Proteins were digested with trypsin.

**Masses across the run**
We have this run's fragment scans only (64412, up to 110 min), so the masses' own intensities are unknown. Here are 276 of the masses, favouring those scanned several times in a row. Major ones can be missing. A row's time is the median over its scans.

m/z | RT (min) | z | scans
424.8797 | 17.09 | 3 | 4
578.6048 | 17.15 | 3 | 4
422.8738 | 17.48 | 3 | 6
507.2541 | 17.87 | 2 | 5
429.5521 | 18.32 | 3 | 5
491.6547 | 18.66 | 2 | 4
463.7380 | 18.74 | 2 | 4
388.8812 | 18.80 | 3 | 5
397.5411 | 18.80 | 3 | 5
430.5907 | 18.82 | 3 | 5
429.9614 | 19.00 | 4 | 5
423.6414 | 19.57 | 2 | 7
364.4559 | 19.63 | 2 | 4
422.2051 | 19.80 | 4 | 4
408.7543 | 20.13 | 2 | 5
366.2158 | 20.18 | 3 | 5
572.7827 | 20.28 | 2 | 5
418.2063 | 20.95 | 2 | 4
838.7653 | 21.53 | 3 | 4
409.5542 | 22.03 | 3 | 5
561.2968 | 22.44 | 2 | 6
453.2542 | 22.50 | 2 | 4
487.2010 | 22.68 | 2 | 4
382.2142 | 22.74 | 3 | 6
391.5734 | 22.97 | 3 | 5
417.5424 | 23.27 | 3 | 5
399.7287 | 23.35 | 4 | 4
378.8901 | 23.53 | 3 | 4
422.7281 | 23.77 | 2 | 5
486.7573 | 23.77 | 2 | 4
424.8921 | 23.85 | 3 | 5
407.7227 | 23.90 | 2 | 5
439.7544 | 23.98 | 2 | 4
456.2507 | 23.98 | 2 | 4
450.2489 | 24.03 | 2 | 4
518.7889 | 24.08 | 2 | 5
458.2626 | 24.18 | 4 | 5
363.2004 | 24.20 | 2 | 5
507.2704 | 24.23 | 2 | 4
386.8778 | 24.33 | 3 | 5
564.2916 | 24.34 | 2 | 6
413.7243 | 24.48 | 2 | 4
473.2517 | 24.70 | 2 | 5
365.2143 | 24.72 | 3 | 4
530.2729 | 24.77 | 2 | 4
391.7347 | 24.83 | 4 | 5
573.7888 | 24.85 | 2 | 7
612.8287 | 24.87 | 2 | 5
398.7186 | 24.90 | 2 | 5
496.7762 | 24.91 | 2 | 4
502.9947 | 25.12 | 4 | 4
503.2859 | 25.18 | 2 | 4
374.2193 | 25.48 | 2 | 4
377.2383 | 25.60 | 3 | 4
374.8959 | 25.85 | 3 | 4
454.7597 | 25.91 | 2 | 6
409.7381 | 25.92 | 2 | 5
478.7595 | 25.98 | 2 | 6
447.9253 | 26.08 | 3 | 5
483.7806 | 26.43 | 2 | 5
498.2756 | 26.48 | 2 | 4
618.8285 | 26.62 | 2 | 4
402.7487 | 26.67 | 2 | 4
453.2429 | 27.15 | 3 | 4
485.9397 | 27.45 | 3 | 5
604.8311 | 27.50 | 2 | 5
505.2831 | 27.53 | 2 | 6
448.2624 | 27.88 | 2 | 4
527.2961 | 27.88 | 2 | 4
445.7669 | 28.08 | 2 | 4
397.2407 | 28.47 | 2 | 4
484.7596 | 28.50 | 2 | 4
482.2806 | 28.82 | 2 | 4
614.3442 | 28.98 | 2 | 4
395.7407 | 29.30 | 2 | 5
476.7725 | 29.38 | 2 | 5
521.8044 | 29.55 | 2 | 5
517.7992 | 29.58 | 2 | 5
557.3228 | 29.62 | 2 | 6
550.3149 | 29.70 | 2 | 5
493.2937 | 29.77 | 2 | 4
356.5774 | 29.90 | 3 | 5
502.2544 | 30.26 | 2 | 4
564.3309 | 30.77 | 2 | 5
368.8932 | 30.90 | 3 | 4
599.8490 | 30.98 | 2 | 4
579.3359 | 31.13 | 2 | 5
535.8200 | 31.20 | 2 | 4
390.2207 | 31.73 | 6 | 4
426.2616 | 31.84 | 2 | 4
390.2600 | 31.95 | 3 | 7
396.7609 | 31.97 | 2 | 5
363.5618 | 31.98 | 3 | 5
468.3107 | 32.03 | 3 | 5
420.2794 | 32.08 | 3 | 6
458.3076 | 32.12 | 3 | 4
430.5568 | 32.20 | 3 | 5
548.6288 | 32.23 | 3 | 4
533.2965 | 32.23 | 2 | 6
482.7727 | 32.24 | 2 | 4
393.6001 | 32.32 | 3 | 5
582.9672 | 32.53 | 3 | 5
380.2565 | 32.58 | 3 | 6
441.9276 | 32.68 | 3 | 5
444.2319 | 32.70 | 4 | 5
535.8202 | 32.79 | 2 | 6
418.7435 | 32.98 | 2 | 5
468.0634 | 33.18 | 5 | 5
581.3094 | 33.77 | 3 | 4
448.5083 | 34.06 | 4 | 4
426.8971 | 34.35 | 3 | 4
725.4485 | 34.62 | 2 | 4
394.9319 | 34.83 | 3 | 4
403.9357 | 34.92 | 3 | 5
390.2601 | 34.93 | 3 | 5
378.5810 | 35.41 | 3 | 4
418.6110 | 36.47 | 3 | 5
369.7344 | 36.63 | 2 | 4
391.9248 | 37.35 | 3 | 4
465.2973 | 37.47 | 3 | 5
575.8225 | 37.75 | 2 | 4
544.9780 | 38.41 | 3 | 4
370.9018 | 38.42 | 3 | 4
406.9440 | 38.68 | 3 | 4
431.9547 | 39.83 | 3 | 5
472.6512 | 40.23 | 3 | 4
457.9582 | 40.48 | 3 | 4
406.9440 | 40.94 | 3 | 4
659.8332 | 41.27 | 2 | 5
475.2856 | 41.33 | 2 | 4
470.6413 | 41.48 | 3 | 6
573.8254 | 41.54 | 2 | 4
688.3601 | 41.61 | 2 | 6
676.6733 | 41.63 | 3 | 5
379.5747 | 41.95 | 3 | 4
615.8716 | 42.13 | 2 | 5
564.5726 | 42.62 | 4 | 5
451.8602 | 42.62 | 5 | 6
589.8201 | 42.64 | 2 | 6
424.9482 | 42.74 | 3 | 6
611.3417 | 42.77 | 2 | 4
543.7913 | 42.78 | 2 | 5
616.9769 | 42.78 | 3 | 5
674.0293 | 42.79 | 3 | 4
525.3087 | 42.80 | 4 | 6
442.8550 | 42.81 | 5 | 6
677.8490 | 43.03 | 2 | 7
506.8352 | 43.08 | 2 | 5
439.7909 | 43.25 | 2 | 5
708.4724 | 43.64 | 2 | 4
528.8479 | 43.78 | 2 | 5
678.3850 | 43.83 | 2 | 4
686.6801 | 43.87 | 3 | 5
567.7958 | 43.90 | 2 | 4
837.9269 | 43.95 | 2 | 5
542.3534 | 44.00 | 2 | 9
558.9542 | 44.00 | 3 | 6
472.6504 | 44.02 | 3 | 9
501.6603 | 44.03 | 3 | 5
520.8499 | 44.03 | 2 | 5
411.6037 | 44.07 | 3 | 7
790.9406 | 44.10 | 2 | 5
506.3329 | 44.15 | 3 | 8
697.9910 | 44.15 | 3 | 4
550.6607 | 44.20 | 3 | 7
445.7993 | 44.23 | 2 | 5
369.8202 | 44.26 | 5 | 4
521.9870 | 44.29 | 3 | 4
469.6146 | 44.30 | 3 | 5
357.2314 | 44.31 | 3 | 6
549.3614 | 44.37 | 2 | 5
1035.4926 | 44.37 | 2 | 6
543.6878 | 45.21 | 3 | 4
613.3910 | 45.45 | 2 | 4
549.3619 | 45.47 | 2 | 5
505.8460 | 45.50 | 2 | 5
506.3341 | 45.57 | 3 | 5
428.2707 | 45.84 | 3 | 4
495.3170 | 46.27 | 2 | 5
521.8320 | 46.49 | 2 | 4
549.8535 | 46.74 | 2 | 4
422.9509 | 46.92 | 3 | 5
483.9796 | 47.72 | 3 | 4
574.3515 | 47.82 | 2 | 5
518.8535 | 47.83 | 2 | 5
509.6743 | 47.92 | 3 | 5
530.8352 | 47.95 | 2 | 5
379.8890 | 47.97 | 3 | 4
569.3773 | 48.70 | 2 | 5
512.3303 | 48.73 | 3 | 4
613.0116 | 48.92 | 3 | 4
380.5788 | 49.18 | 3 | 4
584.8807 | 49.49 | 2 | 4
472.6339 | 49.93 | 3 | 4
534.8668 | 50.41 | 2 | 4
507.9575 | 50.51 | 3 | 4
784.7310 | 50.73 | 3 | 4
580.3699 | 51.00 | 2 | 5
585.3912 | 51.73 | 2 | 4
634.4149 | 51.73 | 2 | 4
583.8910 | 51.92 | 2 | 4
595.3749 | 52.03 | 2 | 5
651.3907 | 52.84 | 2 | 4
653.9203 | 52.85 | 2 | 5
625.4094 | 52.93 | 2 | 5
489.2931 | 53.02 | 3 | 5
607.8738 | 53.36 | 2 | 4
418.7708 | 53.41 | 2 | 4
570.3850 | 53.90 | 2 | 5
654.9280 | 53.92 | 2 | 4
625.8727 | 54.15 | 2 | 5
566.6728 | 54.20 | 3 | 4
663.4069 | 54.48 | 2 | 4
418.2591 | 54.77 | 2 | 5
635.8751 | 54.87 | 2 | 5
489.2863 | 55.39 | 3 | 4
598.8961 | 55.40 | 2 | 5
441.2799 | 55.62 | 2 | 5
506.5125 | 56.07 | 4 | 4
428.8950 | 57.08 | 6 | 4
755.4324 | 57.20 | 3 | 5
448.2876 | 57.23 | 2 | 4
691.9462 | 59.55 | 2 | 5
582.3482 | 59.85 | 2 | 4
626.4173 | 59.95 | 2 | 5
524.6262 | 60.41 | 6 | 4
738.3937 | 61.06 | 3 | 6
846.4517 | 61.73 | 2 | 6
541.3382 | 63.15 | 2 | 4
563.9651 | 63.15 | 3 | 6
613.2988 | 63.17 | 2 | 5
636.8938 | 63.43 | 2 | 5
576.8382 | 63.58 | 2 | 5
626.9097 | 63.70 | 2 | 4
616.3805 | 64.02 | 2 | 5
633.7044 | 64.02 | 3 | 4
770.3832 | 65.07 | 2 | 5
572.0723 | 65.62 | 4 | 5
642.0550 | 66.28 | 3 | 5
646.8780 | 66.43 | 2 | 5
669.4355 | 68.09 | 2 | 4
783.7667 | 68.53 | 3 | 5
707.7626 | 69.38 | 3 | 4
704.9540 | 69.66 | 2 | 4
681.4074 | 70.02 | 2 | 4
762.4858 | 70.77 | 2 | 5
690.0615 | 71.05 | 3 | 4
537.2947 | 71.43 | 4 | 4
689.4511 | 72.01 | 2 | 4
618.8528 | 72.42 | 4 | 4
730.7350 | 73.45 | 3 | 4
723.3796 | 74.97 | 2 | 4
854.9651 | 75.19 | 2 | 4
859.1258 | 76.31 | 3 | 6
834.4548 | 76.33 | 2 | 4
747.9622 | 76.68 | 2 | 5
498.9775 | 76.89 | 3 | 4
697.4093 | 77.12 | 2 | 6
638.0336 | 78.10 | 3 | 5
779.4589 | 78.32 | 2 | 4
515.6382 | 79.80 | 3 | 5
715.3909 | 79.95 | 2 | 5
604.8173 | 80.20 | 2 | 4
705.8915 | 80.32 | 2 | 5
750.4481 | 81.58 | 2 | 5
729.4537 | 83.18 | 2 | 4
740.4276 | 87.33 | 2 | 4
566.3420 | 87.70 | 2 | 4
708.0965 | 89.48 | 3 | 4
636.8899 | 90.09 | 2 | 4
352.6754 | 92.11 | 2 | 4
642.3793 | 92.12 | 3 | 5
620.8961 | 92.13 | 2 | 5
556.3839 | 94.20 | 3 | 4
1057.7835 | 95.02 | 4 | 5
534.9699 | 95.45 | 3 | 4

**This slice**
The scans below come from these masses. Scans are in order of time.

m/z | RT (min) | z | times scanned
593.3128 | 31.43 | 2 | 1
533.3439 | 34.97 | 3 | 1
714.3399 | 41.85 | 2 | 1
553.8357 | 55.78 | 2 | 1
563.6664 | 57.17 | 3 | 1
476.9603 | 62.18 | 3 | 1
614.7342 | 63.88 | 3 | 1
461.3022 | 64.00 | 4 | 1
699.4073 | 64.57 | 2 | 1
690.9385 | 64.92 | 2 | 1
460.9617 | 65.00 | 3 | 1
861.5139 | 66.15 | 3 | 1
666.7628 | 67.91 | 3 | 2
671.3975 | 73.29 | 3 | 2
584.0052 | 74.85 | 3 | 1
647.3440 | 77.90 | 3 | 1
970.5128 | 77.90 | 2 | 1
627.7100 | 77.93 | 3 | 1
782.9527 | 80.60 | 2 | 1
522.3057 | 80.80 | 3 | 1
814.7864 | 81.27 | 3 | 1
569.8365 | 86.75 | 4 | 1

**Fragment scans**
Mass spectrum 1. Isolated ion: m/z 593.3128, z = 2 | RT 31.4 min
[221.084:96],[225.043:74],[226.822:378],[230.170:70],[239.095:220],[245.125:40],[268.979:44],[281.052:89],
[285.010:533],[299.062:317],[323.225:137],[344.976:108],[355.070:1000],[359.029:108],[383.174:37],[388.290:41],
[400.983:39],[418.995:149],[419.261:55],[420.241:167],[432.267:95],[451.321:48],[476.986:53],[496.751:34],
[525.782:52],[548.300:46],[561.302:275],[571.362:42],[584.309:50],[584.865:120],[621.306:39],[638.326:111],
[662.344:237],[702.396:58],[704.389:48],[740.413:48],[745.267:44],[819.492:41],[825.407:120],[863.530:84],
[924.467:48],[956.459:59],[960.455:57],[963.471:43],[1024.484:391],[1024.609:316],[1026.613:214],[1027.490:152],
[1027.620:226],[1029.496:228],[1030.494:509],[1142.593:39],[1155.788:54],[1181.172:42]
Likeliest peptide: [+304.2071]-NENYVSR
Posterior probability: 90%
Alternative assignments: none in contention
Peak identities:
245.125: y2-NH3
419.261: b1
548.300: b2
584.309: precursor-H2O(2+)
621.306: y5-NH3
638.326: y5
662.344: b3
825.407: b4
924.467: b5

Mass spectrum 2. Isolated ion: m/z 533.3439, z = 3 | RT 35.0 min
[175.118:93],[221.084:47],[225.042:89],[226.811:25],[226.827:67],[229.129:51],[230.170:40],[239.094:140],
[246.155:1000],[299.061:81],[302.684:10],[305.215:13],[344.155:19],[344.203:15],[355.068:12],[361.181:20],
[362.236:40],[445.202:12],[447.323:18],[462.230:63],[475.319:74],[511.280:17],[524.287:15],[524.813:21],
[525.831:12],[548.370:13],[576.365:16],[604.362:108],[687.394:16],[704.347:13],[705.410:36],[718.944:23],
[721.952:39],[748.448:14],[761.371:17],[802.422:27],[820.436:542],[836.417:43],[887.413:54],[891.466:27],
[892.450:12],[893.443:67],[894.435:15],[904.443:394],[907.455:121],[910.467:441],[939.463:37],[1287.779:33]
Likeliest peptide: not identified
A peptide near this m/z would explain some peaks: [+304.2071]-GLETDAR, charge 2, m/z 533.30; its peaks: y1 175.118, y2 246.155, y3 361.181, y4 462.230, b2 475.319, b3 604.362, b4 705.410, b5 820.436

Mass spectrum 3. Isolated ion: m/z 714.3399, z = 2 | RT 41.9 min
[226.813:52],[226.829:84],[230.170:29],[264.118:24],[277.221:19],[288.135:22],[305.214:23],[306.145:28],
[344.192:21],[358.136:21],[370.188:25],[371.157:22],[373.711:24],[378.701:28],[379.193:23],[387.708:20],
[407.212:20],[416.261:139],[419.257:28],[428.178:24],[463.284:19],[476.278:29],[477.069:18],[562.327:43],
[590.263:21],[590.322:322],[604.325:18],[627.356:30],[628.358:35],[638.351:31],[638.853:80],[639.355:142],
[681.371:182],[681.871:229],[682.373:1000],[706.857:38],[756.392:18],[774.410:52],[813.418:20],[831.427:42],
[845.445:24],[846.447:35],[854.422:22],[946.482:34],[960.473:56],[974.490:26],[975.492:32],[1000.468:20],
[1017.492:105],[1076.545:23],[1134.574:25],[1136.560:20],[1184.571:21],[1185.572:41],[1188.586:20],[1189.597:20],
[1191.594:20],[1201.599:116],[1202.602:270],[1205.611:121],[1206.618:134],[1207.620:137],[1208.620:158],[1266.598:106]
Likeliest peptide: [+304.2071]-NGNPSGEGFTSG
Posterior probability: 99%
Alternative assignments: none in contention
Peak identities:
264.118: y3
305.214: intact tag
419.257: b1
476.278: b2
562.327: a3
590.322: b3
756.392: b5-H2O
774.410: b5
813.418: b6-H2O
831.427: b6
960.473: b7
1000.468: b8-NH3
1017.492: b8

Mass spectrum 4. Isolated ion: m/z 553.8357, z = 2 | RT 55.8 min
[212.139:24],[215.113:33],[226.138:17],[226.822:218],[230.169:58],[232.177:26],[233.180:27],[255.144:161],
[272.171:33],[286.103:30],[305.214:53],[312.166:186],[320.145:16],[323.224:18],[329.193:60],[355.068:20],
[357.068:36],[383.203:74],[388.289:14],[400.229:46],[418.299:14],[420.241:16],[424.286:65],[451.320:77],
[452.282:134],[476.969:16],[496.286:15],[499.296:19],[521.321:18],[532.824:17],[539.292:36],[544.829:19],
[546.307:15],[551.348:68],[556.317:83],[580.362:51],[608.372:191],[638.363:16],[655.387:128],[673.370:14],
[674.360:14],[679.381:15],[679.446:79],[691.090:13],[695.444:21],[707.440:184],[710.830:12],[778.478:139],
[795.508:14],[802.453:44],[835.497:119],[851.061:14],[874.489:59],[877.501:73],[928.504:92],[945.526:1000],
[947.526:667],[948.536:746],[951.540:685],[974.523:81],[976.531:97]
Likeliest peptide: [+304.2071]-FVGVAGPR
Posterior probability: 99%
Alternative assignments: none in contention
Peak identities:
255.144: y2-NH3
272.171: y2
305.214: intact tag
312.166: y3-NH3
329.193: y3
383.203: y4-NH3
400.229: y4
424.286: a1
452.282: b1
499.296: y5
539.292: y6-NH3
544.829: precursor-H2O(2+)
551.348: b2
556.317: y6
608.372: b3
638.363: y7-NH3
655.387: y7
679.446: a4
707.440: b4
778.478: b5
835.497: b6

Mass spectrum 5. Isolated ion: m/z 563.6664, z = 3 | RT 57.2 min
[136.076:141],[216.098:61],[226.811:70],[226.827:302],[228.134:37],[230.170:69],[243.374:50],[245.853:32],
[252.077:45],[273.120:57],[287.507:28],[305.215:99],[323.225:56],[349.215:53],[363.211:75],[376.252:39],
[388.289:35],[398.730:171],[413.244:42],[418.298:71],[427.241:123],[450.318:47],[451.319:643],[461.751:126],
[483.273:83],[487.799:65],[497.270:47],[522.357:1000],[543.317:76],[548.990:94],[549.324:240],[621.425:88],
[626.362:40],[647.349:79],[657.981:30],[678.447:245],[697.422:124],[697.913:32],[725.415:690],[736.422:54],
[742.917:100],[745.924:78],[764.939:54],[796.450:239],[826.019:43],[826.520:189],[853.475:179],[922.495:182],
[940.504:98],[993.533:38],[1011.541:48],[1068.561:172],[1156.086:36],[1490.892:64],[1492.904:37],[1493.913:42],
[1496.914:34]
Likeliest peptide: [+304.2071]-LSGYAGSAGVAK[+304.2071]
Posterior probability: 99%
Alternative assignments: none in contention
Peak identities:
136.076: imm. Y
216.098: internal AGS
228.134: internal AGV
273.120: internal GSAG
305.215: intact tag
418.298: b1
451.319: y1
522.357: y2
621.425: y3
678.447: y4
697.422: a4
725.415: b4
796.450: b5
853.475: b6
922.495: b7-H2O
940.504: b7
993.533: b8-H2O
1011.541: b8
1068.561: b9

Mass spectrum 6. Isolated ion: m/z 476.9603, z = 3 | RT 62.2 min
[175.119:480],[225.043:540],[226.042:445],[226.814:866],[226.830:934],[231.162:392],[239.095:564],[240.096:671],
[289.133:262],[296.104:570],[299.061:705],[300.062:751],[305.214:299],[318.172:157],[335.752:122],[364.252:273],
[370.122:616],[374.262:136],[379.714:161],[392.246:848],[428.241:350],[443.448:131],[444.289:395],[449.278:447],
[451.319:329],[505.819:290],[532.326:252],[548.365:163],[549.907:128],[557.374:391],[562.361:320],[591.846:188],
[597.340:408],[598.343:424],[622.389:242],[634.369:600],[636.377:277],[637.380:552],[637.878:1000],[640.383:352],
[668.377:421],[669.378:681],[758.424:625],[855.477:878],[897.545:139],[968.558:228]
Likeliest peptide: [+304.2071]-RIPPEILMR
Posterior probability: 99%
Alternative assignments: none in contention
Peak identities:
175.119: y1
231.162: b1(2+)
289.133: y2-NH3
305.214: intact tag
379.714: y6(2+)
428.241: y7(2+)
449.278: b5(2+)
505.819: b6(2+)
532.326: y4
557.374: b2-NH3
562.361: b7(2+)
758.424: y6
855.477: y7
897.545: b5
968.558: y8

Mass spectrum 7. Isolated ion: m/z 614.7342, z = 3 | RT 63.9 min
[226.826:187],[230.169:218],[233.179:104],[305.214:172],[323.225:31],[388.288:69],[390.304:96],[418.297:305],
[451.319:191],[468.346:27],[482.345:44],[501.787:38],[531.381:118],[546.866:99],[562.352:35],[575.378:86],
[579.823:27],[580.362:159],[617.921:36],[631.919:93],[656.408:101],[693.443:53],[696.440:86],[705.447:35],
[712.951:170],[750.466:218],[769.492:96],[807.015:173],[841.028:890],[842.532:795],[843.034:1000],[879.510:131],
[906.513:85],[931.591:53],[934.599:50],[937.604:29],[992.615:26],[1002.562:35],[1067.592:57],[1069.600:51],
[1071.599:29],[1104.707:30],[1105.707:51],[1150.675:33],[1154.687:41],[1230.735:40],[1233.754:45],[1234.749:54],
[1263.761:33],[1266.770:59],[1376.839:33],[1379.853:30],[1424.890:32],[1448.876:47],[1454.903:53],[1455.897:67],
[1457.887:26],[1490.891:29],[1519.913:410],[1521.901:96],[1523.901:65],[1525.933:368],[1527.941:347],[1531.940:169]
Likeliest peptide: [+304.2071]-ILK[+304.2071]EGIEK[+304.2071]
Posterior probability: 99%
Alternative assignments: none in contention
Peak identities:
305.214: intact tag
390.304: a1
418.297: b1
451.319: y1
482.345: b3(2+)
531.381: b2
546.866: b4(2+)
562.352: y2-H2O
575.378: b5(2+)
580.362: y2
631.919: b6(2+)
656.408: y6(2+)
693.443: y3
696.440: b7(2+)
712.951: y7(2+)
750.466: y4
879.510: y5
1424.890: y7

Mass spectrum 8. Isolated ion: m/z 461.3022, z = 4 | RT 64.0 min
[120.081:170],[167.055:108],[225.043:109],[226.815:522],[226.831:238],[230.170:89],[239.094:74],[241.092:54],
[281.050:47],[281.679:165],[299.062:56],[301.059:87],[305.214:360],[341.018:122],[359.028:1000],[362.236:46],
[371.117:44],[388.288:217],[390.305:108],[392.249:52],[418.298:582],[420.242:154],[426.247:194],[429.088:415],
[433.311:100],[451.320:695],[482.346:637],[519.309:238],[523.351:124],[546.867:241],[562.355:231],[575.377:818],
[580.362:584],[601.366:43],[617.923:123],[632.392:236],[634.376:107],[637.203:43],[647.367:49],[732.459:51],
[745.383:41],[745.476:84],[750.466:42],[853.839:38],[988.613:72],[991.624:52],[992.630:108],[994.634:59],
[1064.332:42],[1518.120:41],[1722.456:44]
The same neutral mass as scan 7, at another charge and at about the same time. Recurring here: scan 7's b1, b3(2+), b4(2+), b5(2+), y1, y2 and y4.
Likeliest peptide: [+304.2071]-ILK[+304.2071]EGIEK[+304.2071]
Posterior probability: 99%
Alternative assignments: none in contention
Peak identities:
281.679: y2-H2O(2+)
305.214: intact tag
390.305: a1
418.298: b1
433.311: y1-H2O
451.320: y1
482.346: b3(2+)
546.867: b4(2+)
562.355: y2-H2O
575.377: b5(2+)
580.362: y2
732.459: y4-H2O
750.466: y4

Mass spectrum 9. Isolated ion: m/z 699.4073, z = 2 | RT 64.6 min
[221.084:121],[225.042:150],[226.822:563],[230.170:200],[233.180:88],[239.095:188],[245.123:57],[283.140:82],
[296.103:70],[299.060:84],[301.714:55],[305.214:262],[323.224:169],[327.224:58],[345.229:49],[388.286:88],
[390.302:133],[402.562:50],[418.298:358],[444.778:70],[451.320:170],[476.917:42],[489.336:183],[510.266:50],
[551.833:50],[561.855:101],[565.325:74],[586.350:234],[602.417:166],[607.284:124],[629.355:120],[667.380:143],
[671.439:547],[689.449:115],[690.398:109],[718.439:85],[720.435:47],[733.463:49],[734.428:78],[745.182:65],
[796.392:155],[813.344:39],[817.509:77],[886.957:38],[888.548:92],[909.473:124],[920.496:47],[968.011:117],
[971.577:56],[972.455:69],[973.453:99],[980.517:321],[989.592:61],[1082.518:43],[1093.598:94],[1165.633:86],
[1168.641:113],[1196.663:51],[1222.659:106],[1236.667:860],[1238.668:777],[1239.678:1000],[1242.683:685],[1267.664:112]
Likeliest peptide: [+304.2071]-LAISQATFSR
Posterior probability: 99%
Alternative assignments: none in contention
Peak identities:
245.123: y2-NH3
305.214: intact tag
390.302: a1
418.298: b1
489.336: b2
510.266: y4
602.417: b3
671.439: b4-H2O
689.449: b4
690.398: precursor-H2O(2+)
796.392: y7
817.509: b5
888.548: b6
909.473: y8
971.577: b7-H2O
980.517: y9
989.592: b7

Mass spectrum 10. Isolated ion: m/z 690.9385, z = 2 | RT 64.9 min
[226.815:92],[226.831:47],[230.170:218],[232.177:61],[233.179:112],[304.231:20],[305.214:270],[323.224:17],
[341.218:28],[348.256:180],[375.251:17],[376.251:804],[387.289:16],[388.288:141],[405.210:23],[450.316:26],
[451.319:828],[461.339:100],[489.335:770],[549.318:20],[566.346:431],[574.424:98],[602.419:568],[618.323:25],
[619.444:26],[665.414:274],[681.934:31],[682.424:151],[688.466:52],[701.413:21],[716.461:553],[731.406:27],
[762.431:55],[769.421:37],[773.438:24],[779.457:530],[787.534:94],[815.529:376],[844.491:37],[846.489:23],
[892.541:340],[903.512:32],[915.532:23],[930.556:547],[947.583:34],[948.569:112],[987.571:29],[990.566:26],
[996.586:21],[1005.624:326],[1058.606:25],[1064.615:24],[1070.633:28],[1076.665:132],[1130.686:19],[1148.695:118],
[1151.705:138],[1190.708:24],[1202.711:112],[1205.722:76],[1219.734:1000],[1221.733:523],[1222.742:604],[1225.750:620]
Likeliest peptide: [+304.2071]-ALLNVDK[+304.2071]
Posterior probability: 99%
Alternative assignments: none in contention
Peak identities:
305.214: intact tag
341.218: internal LLN
348.256: a1
376.251: b1
451.319: y1
461.339: a2
489.335: b2
549.318: y2-NH3
566.346: y2
574.424: a3
602.419: b3
665.414: y3
681.934: precursor-H2O(2+)
682.424: precursor-NH3(2+)
688.466: a4
716.461: b4
762.431: y4-NH3
779.457: y4
787.534: a5
815.529: b5
892.541: y5
930.556: b6
1005.624: y6

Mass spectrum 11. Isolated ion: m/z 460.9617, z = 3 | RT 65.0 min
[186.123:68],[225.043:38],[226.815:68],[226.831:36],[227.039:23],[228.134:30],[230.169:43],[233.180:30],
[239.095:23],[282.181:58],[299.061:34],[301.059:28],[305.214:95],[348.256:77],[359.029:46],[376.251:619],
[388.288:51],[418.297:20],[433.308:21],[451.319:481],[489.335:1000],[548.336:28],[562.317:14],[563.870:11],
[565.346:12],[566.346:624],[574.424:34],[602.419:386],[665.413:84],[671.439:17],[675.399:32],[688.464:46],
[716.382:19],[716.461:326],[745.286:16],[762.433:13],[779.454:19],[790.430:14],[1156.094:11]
The same neutral mass as scan 10, in a different charge state and at about the same time. The peaks in common include scan 10's b1, b2, b3, b4, y1, y2, y3 and y4.
Likeliest peptide: [+304.2071]-ALLNVDK[+304.2071]
Posterior probability: 98%
Alternative assignments: none in contention
Peak identities:
228.134: internal LN
305.214: intact tag
348.256: a1
376.251: b1
433.308: y1-H2O
451.319: y1
489.335: b2
548.336: y2-H2O
566.346: y2
574.424: a3
602.419: b3
665.413: y3
688.464: a4
716.461: b4
762.433: y4-NH3
779.454: y4

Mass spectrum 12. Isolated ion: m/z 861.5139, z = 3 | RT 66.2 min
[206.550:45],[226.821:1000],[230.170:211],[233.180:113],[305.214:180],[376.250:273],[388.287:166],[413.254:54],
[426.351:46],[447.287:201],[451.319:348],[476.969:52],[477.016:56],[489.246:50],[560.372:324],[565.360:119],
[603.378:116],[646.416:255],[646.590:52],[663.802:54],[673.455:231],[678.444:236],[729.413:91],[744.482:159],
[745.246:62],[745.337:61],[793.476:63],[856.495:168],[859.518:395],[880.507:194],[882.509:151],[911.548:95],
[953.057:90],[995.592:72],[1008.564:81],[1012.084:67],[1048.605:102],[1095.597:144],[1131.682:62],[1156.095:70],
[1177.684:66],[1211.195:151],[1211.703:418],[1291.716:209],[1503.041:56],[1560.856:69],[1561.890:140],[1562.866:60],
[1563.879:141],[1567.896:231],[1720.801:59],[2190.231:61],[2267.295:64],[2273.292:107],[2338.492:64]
Likeliest peptide: [+304.2071]-AALLADK[+304.2071]PVSQSDLNK[+304.2071]
Posterior probability: 99%
Alternative assignments: none in contention
Peak identities:
305.214: intact tag
376.250: b1
447.287: b2
451.319: y1
560.372: b3
565.360: y2
646.416: b7(2+)
673.455: b4
678.444: y3
793.476: y4
859.518: b6
880.507: y5
953.057: b13(2+)
1008.564: y6
1012.084: y13(2+)
1095.597: y7
1291.716: y9

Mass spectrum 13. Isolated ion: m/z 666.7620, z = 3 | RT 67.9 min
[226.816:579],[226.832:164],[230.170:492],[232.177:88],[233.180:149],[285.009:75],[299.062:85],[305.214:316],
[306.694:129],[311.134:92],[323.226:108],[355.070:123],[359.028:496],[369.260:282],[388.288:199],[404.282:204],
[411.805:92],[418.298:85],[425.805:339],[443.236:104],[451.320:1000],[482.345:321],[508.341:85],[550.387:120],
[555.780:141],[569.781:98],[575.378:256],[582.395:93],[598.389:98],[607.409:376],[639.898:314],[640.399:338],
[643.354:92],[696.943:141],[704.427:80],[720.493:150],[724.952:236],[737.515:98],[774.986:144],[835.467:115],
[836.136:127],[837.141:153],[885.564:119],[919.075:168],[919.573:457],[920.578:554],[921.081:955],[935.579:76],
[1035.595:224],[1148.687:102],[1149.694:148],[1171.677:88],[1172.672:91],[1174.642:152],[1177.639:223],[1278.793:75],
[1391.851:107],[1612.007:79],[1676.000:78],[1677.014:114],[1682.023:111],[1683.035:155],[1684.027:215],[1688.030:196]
Likeliest peptide: [+304.2071]-K[+304.2071]IIGEQ[+0.9840]LGVK[+304.2071]
Posterior probability: 99%
Alternative assignments: none in contention
Peak identities:
305.214: intact tag
369.260: b1(2+)
425.805: b2(2+)
451.320: y1
482.345: b3(2+)
550.387: y2
575.378: b5(2+)
607.409: y3
639.898: b6(2+)
640.399: b6(2+) isotope
720.493: y4
724.952: b8(2+)
737.515: b1
1035.595: y7
1148.687: y8
1278.793: b6

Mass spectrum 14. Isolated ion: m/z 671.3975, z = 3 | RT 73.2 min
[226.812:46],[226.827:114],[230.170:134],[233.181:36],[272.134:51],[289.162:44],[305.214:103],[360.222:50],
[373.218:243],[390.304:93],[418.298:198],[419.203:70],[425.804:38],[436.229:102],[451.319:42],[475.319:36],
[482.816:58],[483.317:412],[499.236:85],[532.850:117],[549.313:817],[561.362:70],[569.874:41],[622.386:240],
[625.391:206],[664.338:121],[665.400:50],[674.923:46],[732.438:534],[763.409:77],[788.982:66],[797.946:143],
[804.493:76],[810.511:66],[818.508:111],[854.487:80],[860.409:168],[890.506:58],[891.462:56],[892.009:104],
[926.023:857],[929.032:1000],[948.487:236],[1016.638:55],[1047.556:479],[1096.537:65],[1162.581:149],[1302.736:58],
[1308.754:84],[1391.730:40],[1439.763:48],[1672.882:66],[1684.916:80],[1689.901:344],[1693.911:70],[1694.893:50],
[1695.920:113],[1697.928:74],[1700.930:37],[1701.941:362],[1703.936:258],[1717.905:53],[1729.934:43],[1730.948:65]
Likeliest peptide: [+304.2071]-IK[+304.2071]DVGQVDIFGGR
Posterior probability: 65%
Alternative assignments: [+304.2071]-LK[+304.2071]DVGQVDIFGGR - 35%
These differ only by I and L, which have the same mass.
Peak identities, taking the likeliest candidate:
272.134: y3-NH3
289.162: y3
305.214: intact tag
390.304: a1
418.298: b1
419.203: y4-NH3
425.804: b2(2+)
436.229: y4
483.317: b3(2+)
532.850: b4(2+)
549.313: y5
561.362: b5(2+)
625.391: b6(2+)
664.338: y6
665.400: precursor-H2O(3+)
674.923: b7(2+)
732.438: b8(2+)
763.409: y7
788.982: b9(2+)
797.946: y12(2+)
891.462: y8
948.487: y9
1047.556: y10
1162.581: y11

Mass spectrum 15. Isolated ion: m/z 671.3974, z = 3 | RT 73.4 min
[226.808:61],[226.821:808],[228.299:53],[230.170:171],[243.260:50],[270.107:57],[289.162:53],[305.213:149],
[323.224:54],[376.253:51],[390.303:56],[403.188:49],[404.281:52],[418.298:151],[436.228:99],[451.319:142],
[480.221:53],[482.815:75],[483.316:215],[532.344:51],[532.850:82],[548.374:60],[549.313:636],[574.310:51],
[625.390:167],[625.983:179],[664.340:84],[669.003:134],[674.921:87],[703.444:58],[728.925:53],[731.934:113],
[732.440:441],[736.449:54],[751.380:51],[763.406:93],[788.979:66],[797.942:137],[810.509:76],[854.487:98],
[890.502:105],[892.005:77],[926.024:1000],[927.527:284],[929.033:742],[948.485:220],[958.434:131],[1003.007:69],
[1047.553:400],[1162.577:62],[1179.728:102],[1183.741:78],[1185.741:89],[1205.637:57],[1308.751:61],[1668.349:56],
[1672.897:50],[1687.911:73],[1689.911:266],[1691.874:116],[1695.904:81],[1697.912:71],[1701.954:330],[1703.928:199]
Likeliest peptide: [+304.2071]-IK[+304.2071]DVGQVDIFGGR
Posterior probability: 65%
Alternative assignments: [+304.2071]-LK[+304.2071]DVGQVDIFGGR - 35%
These differ only by I and L, which have the same mass.
Peak identities, taking the likeliest candidate:
289.162: y3
305.213: intact tag
390.303: a1
418.298: b1
436.228: y4
483.316: b3(2+)
532.850: b4(2+)
549.313: y5
625.390: b6(2+)
664.340: y6
674.921: b7(2+)
732.440: b8(2+)
763.406: y7
788.979: b9(2+)
797.942: y12(2+)
948.485: y9
1047.553: y10
1162.577: y11

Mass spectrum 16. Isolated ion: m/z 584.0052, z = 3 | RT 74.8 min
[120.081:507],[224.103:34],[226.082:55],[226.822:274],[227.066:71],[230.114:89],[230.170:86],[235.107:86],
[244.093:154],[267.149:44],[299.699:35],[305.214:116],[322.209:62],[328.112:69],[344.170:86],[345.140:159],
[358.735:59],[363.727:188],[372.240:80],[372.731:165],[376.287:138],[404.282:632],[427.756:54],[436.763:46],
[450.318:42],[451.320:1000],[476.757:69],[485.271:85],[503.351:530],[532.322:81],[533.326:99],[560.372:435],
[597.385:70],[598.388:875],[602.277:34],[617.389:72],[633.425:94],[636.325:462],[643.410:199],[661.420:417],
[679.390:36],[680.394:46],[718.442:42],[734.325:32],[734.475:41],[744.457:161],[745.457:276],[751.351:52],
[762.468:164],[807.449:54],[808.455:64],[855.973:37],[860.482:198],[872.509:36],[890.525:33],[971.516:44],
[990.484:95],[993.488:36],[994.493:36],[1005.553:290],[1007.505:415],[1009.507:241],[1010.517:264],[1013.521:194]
Likeliest peptide: [+304.2071]-VVGTTQDFFK[+304.2071]
Posterior probability: 99%
Alternative assignments: none in contention
Peak identities:
120.081: imm. F
230.114: internal TQ
244.093: internal QD
299.699: y2(2+)
305.214: intact tag
345.140: internal TQD
376.287: a1
404.282: b1
451.320: y1
503.351: b2
560.372: b3
598.388: y2
633.425: a4
643.410: b4-H2O
661.420: b4
734.475: a5
744.457: b5-H2O
745.457: y3
762.468: b5
860.482: y4
872.509: b6-H2O
890.525: b6
971.516: y5-NH3
1005.553: b7

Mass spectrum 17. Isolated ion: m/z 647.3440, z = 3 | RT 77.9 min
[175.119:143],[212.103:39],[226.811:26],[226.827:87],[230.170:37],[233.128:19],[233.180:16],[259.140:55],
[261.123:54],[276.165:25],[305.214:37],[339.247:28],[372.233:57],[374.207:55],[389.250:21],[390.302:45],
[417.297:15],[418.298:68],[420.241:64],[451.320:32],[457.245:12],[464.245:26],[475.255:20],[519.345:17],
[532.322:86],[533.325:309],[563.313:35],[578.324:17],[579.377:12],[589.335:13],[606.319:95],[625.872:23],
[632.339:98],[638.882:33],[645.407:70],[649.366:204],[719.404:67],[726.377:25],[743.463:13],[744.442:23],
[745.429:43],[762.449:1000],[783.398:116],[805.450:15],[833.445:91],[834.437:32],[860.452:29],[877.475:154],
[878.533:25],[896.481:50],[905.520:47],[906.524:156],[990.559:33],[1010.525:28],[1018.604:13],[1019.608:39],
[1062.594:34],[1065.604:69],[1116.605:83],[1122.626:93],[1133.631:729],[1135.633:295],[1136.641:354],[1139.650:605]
Likeliest peptide: [+304.2071]-DWLNPNLGYVTTSR
Posterior probability: 85%
Alternative assignments: none in contention
Peak identities:
175.119: y1
305.214: intact tag
420.241: b1
464.245: y4
563.313: y5
578.324: a2
606.319: b2
719.404: b3
726.377: y6
783.398: y7
805.450: a4
833.445: b4
896.481: y8
1010.525: y9
Likely interfering peptide: [+304.2071]-IDIPYITR, charge 2, m/z 647.89; its peaks: y2 276.165, y3 389.250, b2 533.325, y5 649.366, b4 743.463, y6 762.449, y7 877.475, b5 906.524, b6 1019.608

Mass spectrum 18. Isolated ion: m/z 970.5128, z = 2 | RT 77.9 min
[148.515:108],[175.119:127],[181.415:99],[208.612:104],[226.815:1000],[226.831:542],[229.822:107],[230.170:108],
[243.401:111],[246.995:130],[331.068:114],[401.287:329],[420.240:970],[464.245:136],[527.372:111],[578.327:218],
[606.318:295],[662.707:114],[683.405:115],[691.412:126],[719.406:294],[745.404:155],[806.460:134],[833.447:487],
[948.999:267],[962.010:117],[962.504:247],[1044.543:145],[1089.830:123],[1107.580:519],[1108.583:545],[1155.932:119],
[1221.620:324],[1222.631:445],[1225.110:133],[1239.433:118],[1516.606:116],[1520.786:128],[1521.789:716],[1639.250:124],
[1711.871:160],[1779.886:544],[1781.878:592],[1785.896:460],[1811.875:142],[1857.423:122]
The same neutral mass as scan 17, at another charge and at about the same time. The peaks in common include that scan's b1, b2, b3, b4, y1 and y4.
Likeliest peptide: [+304.2071]-DWLNPNLGYVTTSR
Posterior probability: 99%
Alternative assignments: none in contention
Peak identities:
175.119: y1
420.240: b1
464.245: y4
578.327: a2
606.318: b2
691.412: a3
719.406: b3
833.447: b4
1044.543: b6
1107.580: y10
1108.583: y10 isotope
1221.620: y11
1222.631: y11 isotope
1520.786: y13

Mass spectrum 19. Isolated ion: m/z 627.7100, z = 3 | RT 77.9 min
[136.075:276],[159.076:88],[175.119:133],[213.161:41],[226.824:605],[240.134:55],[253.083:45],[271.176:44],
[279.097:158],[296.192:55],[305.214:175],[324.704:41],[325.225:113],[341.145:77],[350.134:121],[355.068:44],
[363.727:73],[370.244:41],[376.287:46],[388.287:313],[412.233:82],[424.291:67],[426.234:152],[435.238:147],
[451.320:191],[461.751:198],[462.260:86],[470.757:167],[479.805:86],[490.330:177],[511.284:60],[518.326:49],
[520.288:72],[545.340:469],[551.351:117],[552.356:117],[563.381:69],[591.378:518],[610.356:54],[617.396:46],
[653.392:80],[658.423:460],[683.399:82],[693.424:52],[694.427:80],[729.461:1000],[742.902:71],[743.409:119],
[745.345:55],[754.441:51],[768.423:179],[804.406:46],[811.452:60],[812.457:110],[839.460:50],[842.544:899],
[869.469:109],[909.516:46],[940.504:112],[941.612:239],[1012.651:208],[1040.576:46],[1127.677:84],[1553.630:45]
Likeliest peptide: TGK[+304.2071]YDAVIALGTVIR
Posterior probability: 99%
Alternative assignments: none in contention
Peak identities:
136.075: imm. Y
159.076: b2
175.119: y1
213.161: internal VI
271.176: y2-NH3
279.097: internal YD
296.192: b3(2+)
305.214: intact tag
350.134: internal YDA
370.244: y3-NH3
426.234: b5-H2O(2+)
435.238: b5(2+)
461.751: b6-H2O(2+)
470.757: b6(2+)
490.330: internal GK[+304.2071]
511.284: b7-H2O(2+)
520.288: b7(2+)
545.340: y5
563.381: a3
591.378: b3
653.392: internal GK[+304.2071]Y
658.423: y6
729.461: y7
754.441: b4
768.423: internal GK[+304.2071]YD
842.544: y8
869.469: b5
940.504: b6
941.612: y9
1012.651: y10
1127.677: y11

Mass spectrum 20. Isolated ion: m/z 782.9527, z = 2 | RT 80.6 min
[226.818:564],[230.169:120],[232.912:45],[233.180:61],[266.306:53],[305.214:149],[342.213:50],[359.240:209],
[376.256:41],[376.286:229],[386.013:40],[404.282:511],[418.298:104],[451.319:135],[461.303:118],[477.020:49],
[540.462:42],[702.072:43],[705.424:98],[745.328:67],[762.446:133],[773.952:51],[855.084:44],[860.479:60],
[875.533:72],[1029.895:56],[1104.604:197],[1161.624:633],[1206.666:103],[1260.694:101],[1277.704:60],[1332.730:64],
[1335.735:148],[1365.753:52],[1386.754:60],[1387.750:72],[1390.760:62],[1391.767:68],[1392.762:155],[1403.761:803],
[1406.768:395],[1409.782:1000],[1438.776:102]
Likeliest peptide: [+304.2071]-VGPFGLTTEALR
Posterior probability: 99%
Alternative assignments: none in contention
Peak identities:
305.214: intact tag
342.213: y3-NH3
359.240: y3
376.286: a1
404.282: b1
461.303: b2
705.424: b4
762.446: b5
773.952: precursor-H2O(2+)
860.479: y8
875.533: b6
1104.604: y10
1161.624: y11
1206.666: b9
1277.704: b10

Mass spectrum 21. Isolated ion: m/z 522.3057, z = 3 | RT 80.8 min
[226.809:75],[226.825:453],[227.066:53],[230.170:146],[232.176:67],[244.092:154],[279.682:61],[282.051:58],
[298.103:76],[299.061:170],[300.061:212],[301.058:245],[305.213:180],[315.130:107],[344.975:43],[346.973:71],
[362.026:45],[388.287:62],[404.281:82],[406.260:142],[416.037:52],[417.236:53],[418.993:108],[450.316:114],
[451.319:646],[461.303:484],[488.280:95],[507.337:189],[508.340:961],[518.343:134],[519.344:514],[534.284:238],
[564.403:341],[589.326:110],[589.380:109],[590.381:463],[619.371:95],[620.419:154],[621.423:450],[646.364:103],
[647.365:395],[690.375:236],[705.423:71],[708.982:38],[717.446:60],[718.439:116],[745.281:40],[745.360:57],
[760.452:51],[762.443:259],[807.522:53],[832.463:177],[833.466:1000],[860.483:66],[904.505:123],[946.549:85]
The same neutral mass as scan 20, in a different charge state and at about the same time. The peaks in common include that scan's b1, b2, b4, b5 and y8.
Likeliest peptide: [+304.2071]-VGPFGLTTEALR
Posterior probability: 90%
Alternative assignments: none in contention
Peak identities:
305.213: intact tag
404.281: b1
461.303: b2
488.280: y4
589.326: y5
690.375: y6
705.423: b4
762.443: b5
860.483: y8
Likely interfering peptide: [+304.2071]-DNLLSGVLK[+304.2071], charge 3, m/z 522.99; its peaks: y1 451.319, b2 534.284, y2 564.403, b3 647.365, b4 760.452, y5 807.522, b6 904.505

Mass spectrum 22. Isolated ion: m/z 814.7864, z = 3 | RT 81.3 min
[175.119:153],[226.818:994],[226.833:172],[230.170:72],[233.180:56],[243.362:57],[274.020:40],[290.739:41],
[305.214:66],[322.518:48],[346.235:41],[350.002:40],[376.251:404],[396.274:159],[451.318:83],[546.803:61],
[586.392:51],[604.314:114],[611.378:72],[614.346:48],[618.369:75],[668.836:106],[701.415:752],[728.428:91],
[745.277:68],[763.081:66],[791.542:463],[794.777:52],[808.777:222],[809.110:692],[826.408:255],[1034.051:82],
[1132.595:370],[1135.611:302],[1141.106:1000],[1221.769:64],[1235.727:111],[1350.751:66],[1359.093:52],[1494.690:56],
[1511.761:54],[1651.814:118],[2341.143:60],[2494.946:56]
Likeliest peptide: [+304.2071]-AMLANMRDELSDALK[+304.2071]R
Posterior probability: 90%
Alternative assignments: none in contention
Peak identities:
175.119: y1
305.214: intact tag
376.251: b1
396.274: y4(2+)
546.803: b7(2+)
604.314: b8(2+)
618.369: y8(2+)
668.836: b9(2+)
791.542: y4
808.777: precursor-H2O(3+)
809.110: precursor-NH3(3+)
826.408: b12(2+)
1034.051: y15(2+)
1235.727: y8
1350.751: y9
1651.814: b12

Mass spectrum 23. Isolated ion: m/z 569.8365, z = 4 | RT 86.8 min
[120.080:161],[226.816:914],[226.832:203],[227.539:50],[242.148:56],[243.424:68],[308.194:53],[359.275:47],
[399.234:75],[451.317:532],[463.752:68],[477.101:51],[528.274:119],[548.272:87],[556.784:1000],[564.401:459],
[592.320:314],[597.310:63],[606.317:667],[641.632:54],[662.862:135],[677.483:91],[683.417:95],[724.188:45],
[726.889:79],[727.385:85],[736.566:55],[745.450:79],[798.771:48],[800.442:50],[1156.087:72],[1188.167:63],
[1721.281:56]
Likeliest peptide: [+304.2071]-QHLNEEGVIQFLLK[+304.2071]
Posterior probability: 99%
Alternative assignments: none in contention
Peak identities:
120.080: imm. F
242.148: internal IQ
399.234: b4(2+)
451.317: y1
463.752: b5(2+)
528.274: b6(2+)
548.272: b7-NH3(2+)
556.784: b7(2+)
564.401: y2
597.310: b8-H2O(2+)
606.317: b8(2+)
662.862: b9(2+)
677.483: y3
683.417: b3
726.889: b10(2+)
727.385: b10(2+) isotope

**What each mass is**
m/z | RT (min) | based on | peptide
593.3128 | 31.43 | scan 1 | [+304.2071]-NENYVSR
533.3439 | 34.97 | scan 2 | unlabelled
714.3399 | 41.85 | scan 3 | [+304.2071]-NGNPSGEGFTSG
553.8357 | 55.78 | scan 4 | [+304.2071]-FVGVAGPR
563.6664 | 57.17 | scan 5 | [+304.2071]-LSGYAGSAGVAK[+304.2071]
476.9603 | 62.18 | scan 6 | [+304.2071]-RIPPEILMR
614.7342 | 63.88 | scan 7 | [+304.2071]-ILK[+304.2071]EGIEK[+304.2071]
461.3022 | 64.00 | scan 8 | [+304.2071]-ILK[+304.2071]EGIEK[+304.2071]
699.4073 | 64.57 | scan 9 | [+304.2071]-LAISQATFSR
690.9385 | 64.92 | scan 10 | [+304.2071]-ALLNVDK[+304.2071]
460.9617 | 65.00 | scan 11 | [+304.2071]-ALLNVDK[+304.2071]
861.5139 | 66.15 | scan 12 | [+304.2071]-AALLADK[+304.2071]PVSQSDLNK[+304.2071]
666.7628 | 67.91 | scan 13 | [+304.2071]-K[+304.2071]IIGEQ[+0.9840]LGVK[+304.2071]
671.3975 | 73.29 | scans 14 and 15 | [+304.2071]-IK[+304.2071]DVGQVDIFGGR (I or L uncertain)
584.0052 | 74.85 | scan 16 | [+304.2071]-VVGTTQDFFK[+304.2071]
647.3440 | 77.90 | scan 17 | [+304.2071]-DWLNPNLGYVTTSR
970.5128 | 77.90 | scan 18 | [+304.2071]-DWLNPNLGYVTTSR
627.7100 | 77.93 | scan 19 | TGK[+304.2071]YDAVIALGTVIR
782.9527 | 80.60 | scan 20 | [+304.2071]-VGPFGLTTEALR
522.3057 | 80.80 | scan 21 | [+304.2071]-VGPFGLTTEALR
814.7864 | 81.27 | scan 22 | [+304.2071]-AMLANMRDELSDALK[+304.2071]R
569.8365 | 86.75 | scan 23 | [+304.2071]-QHLNEEGVIQFLLK[+304.2071]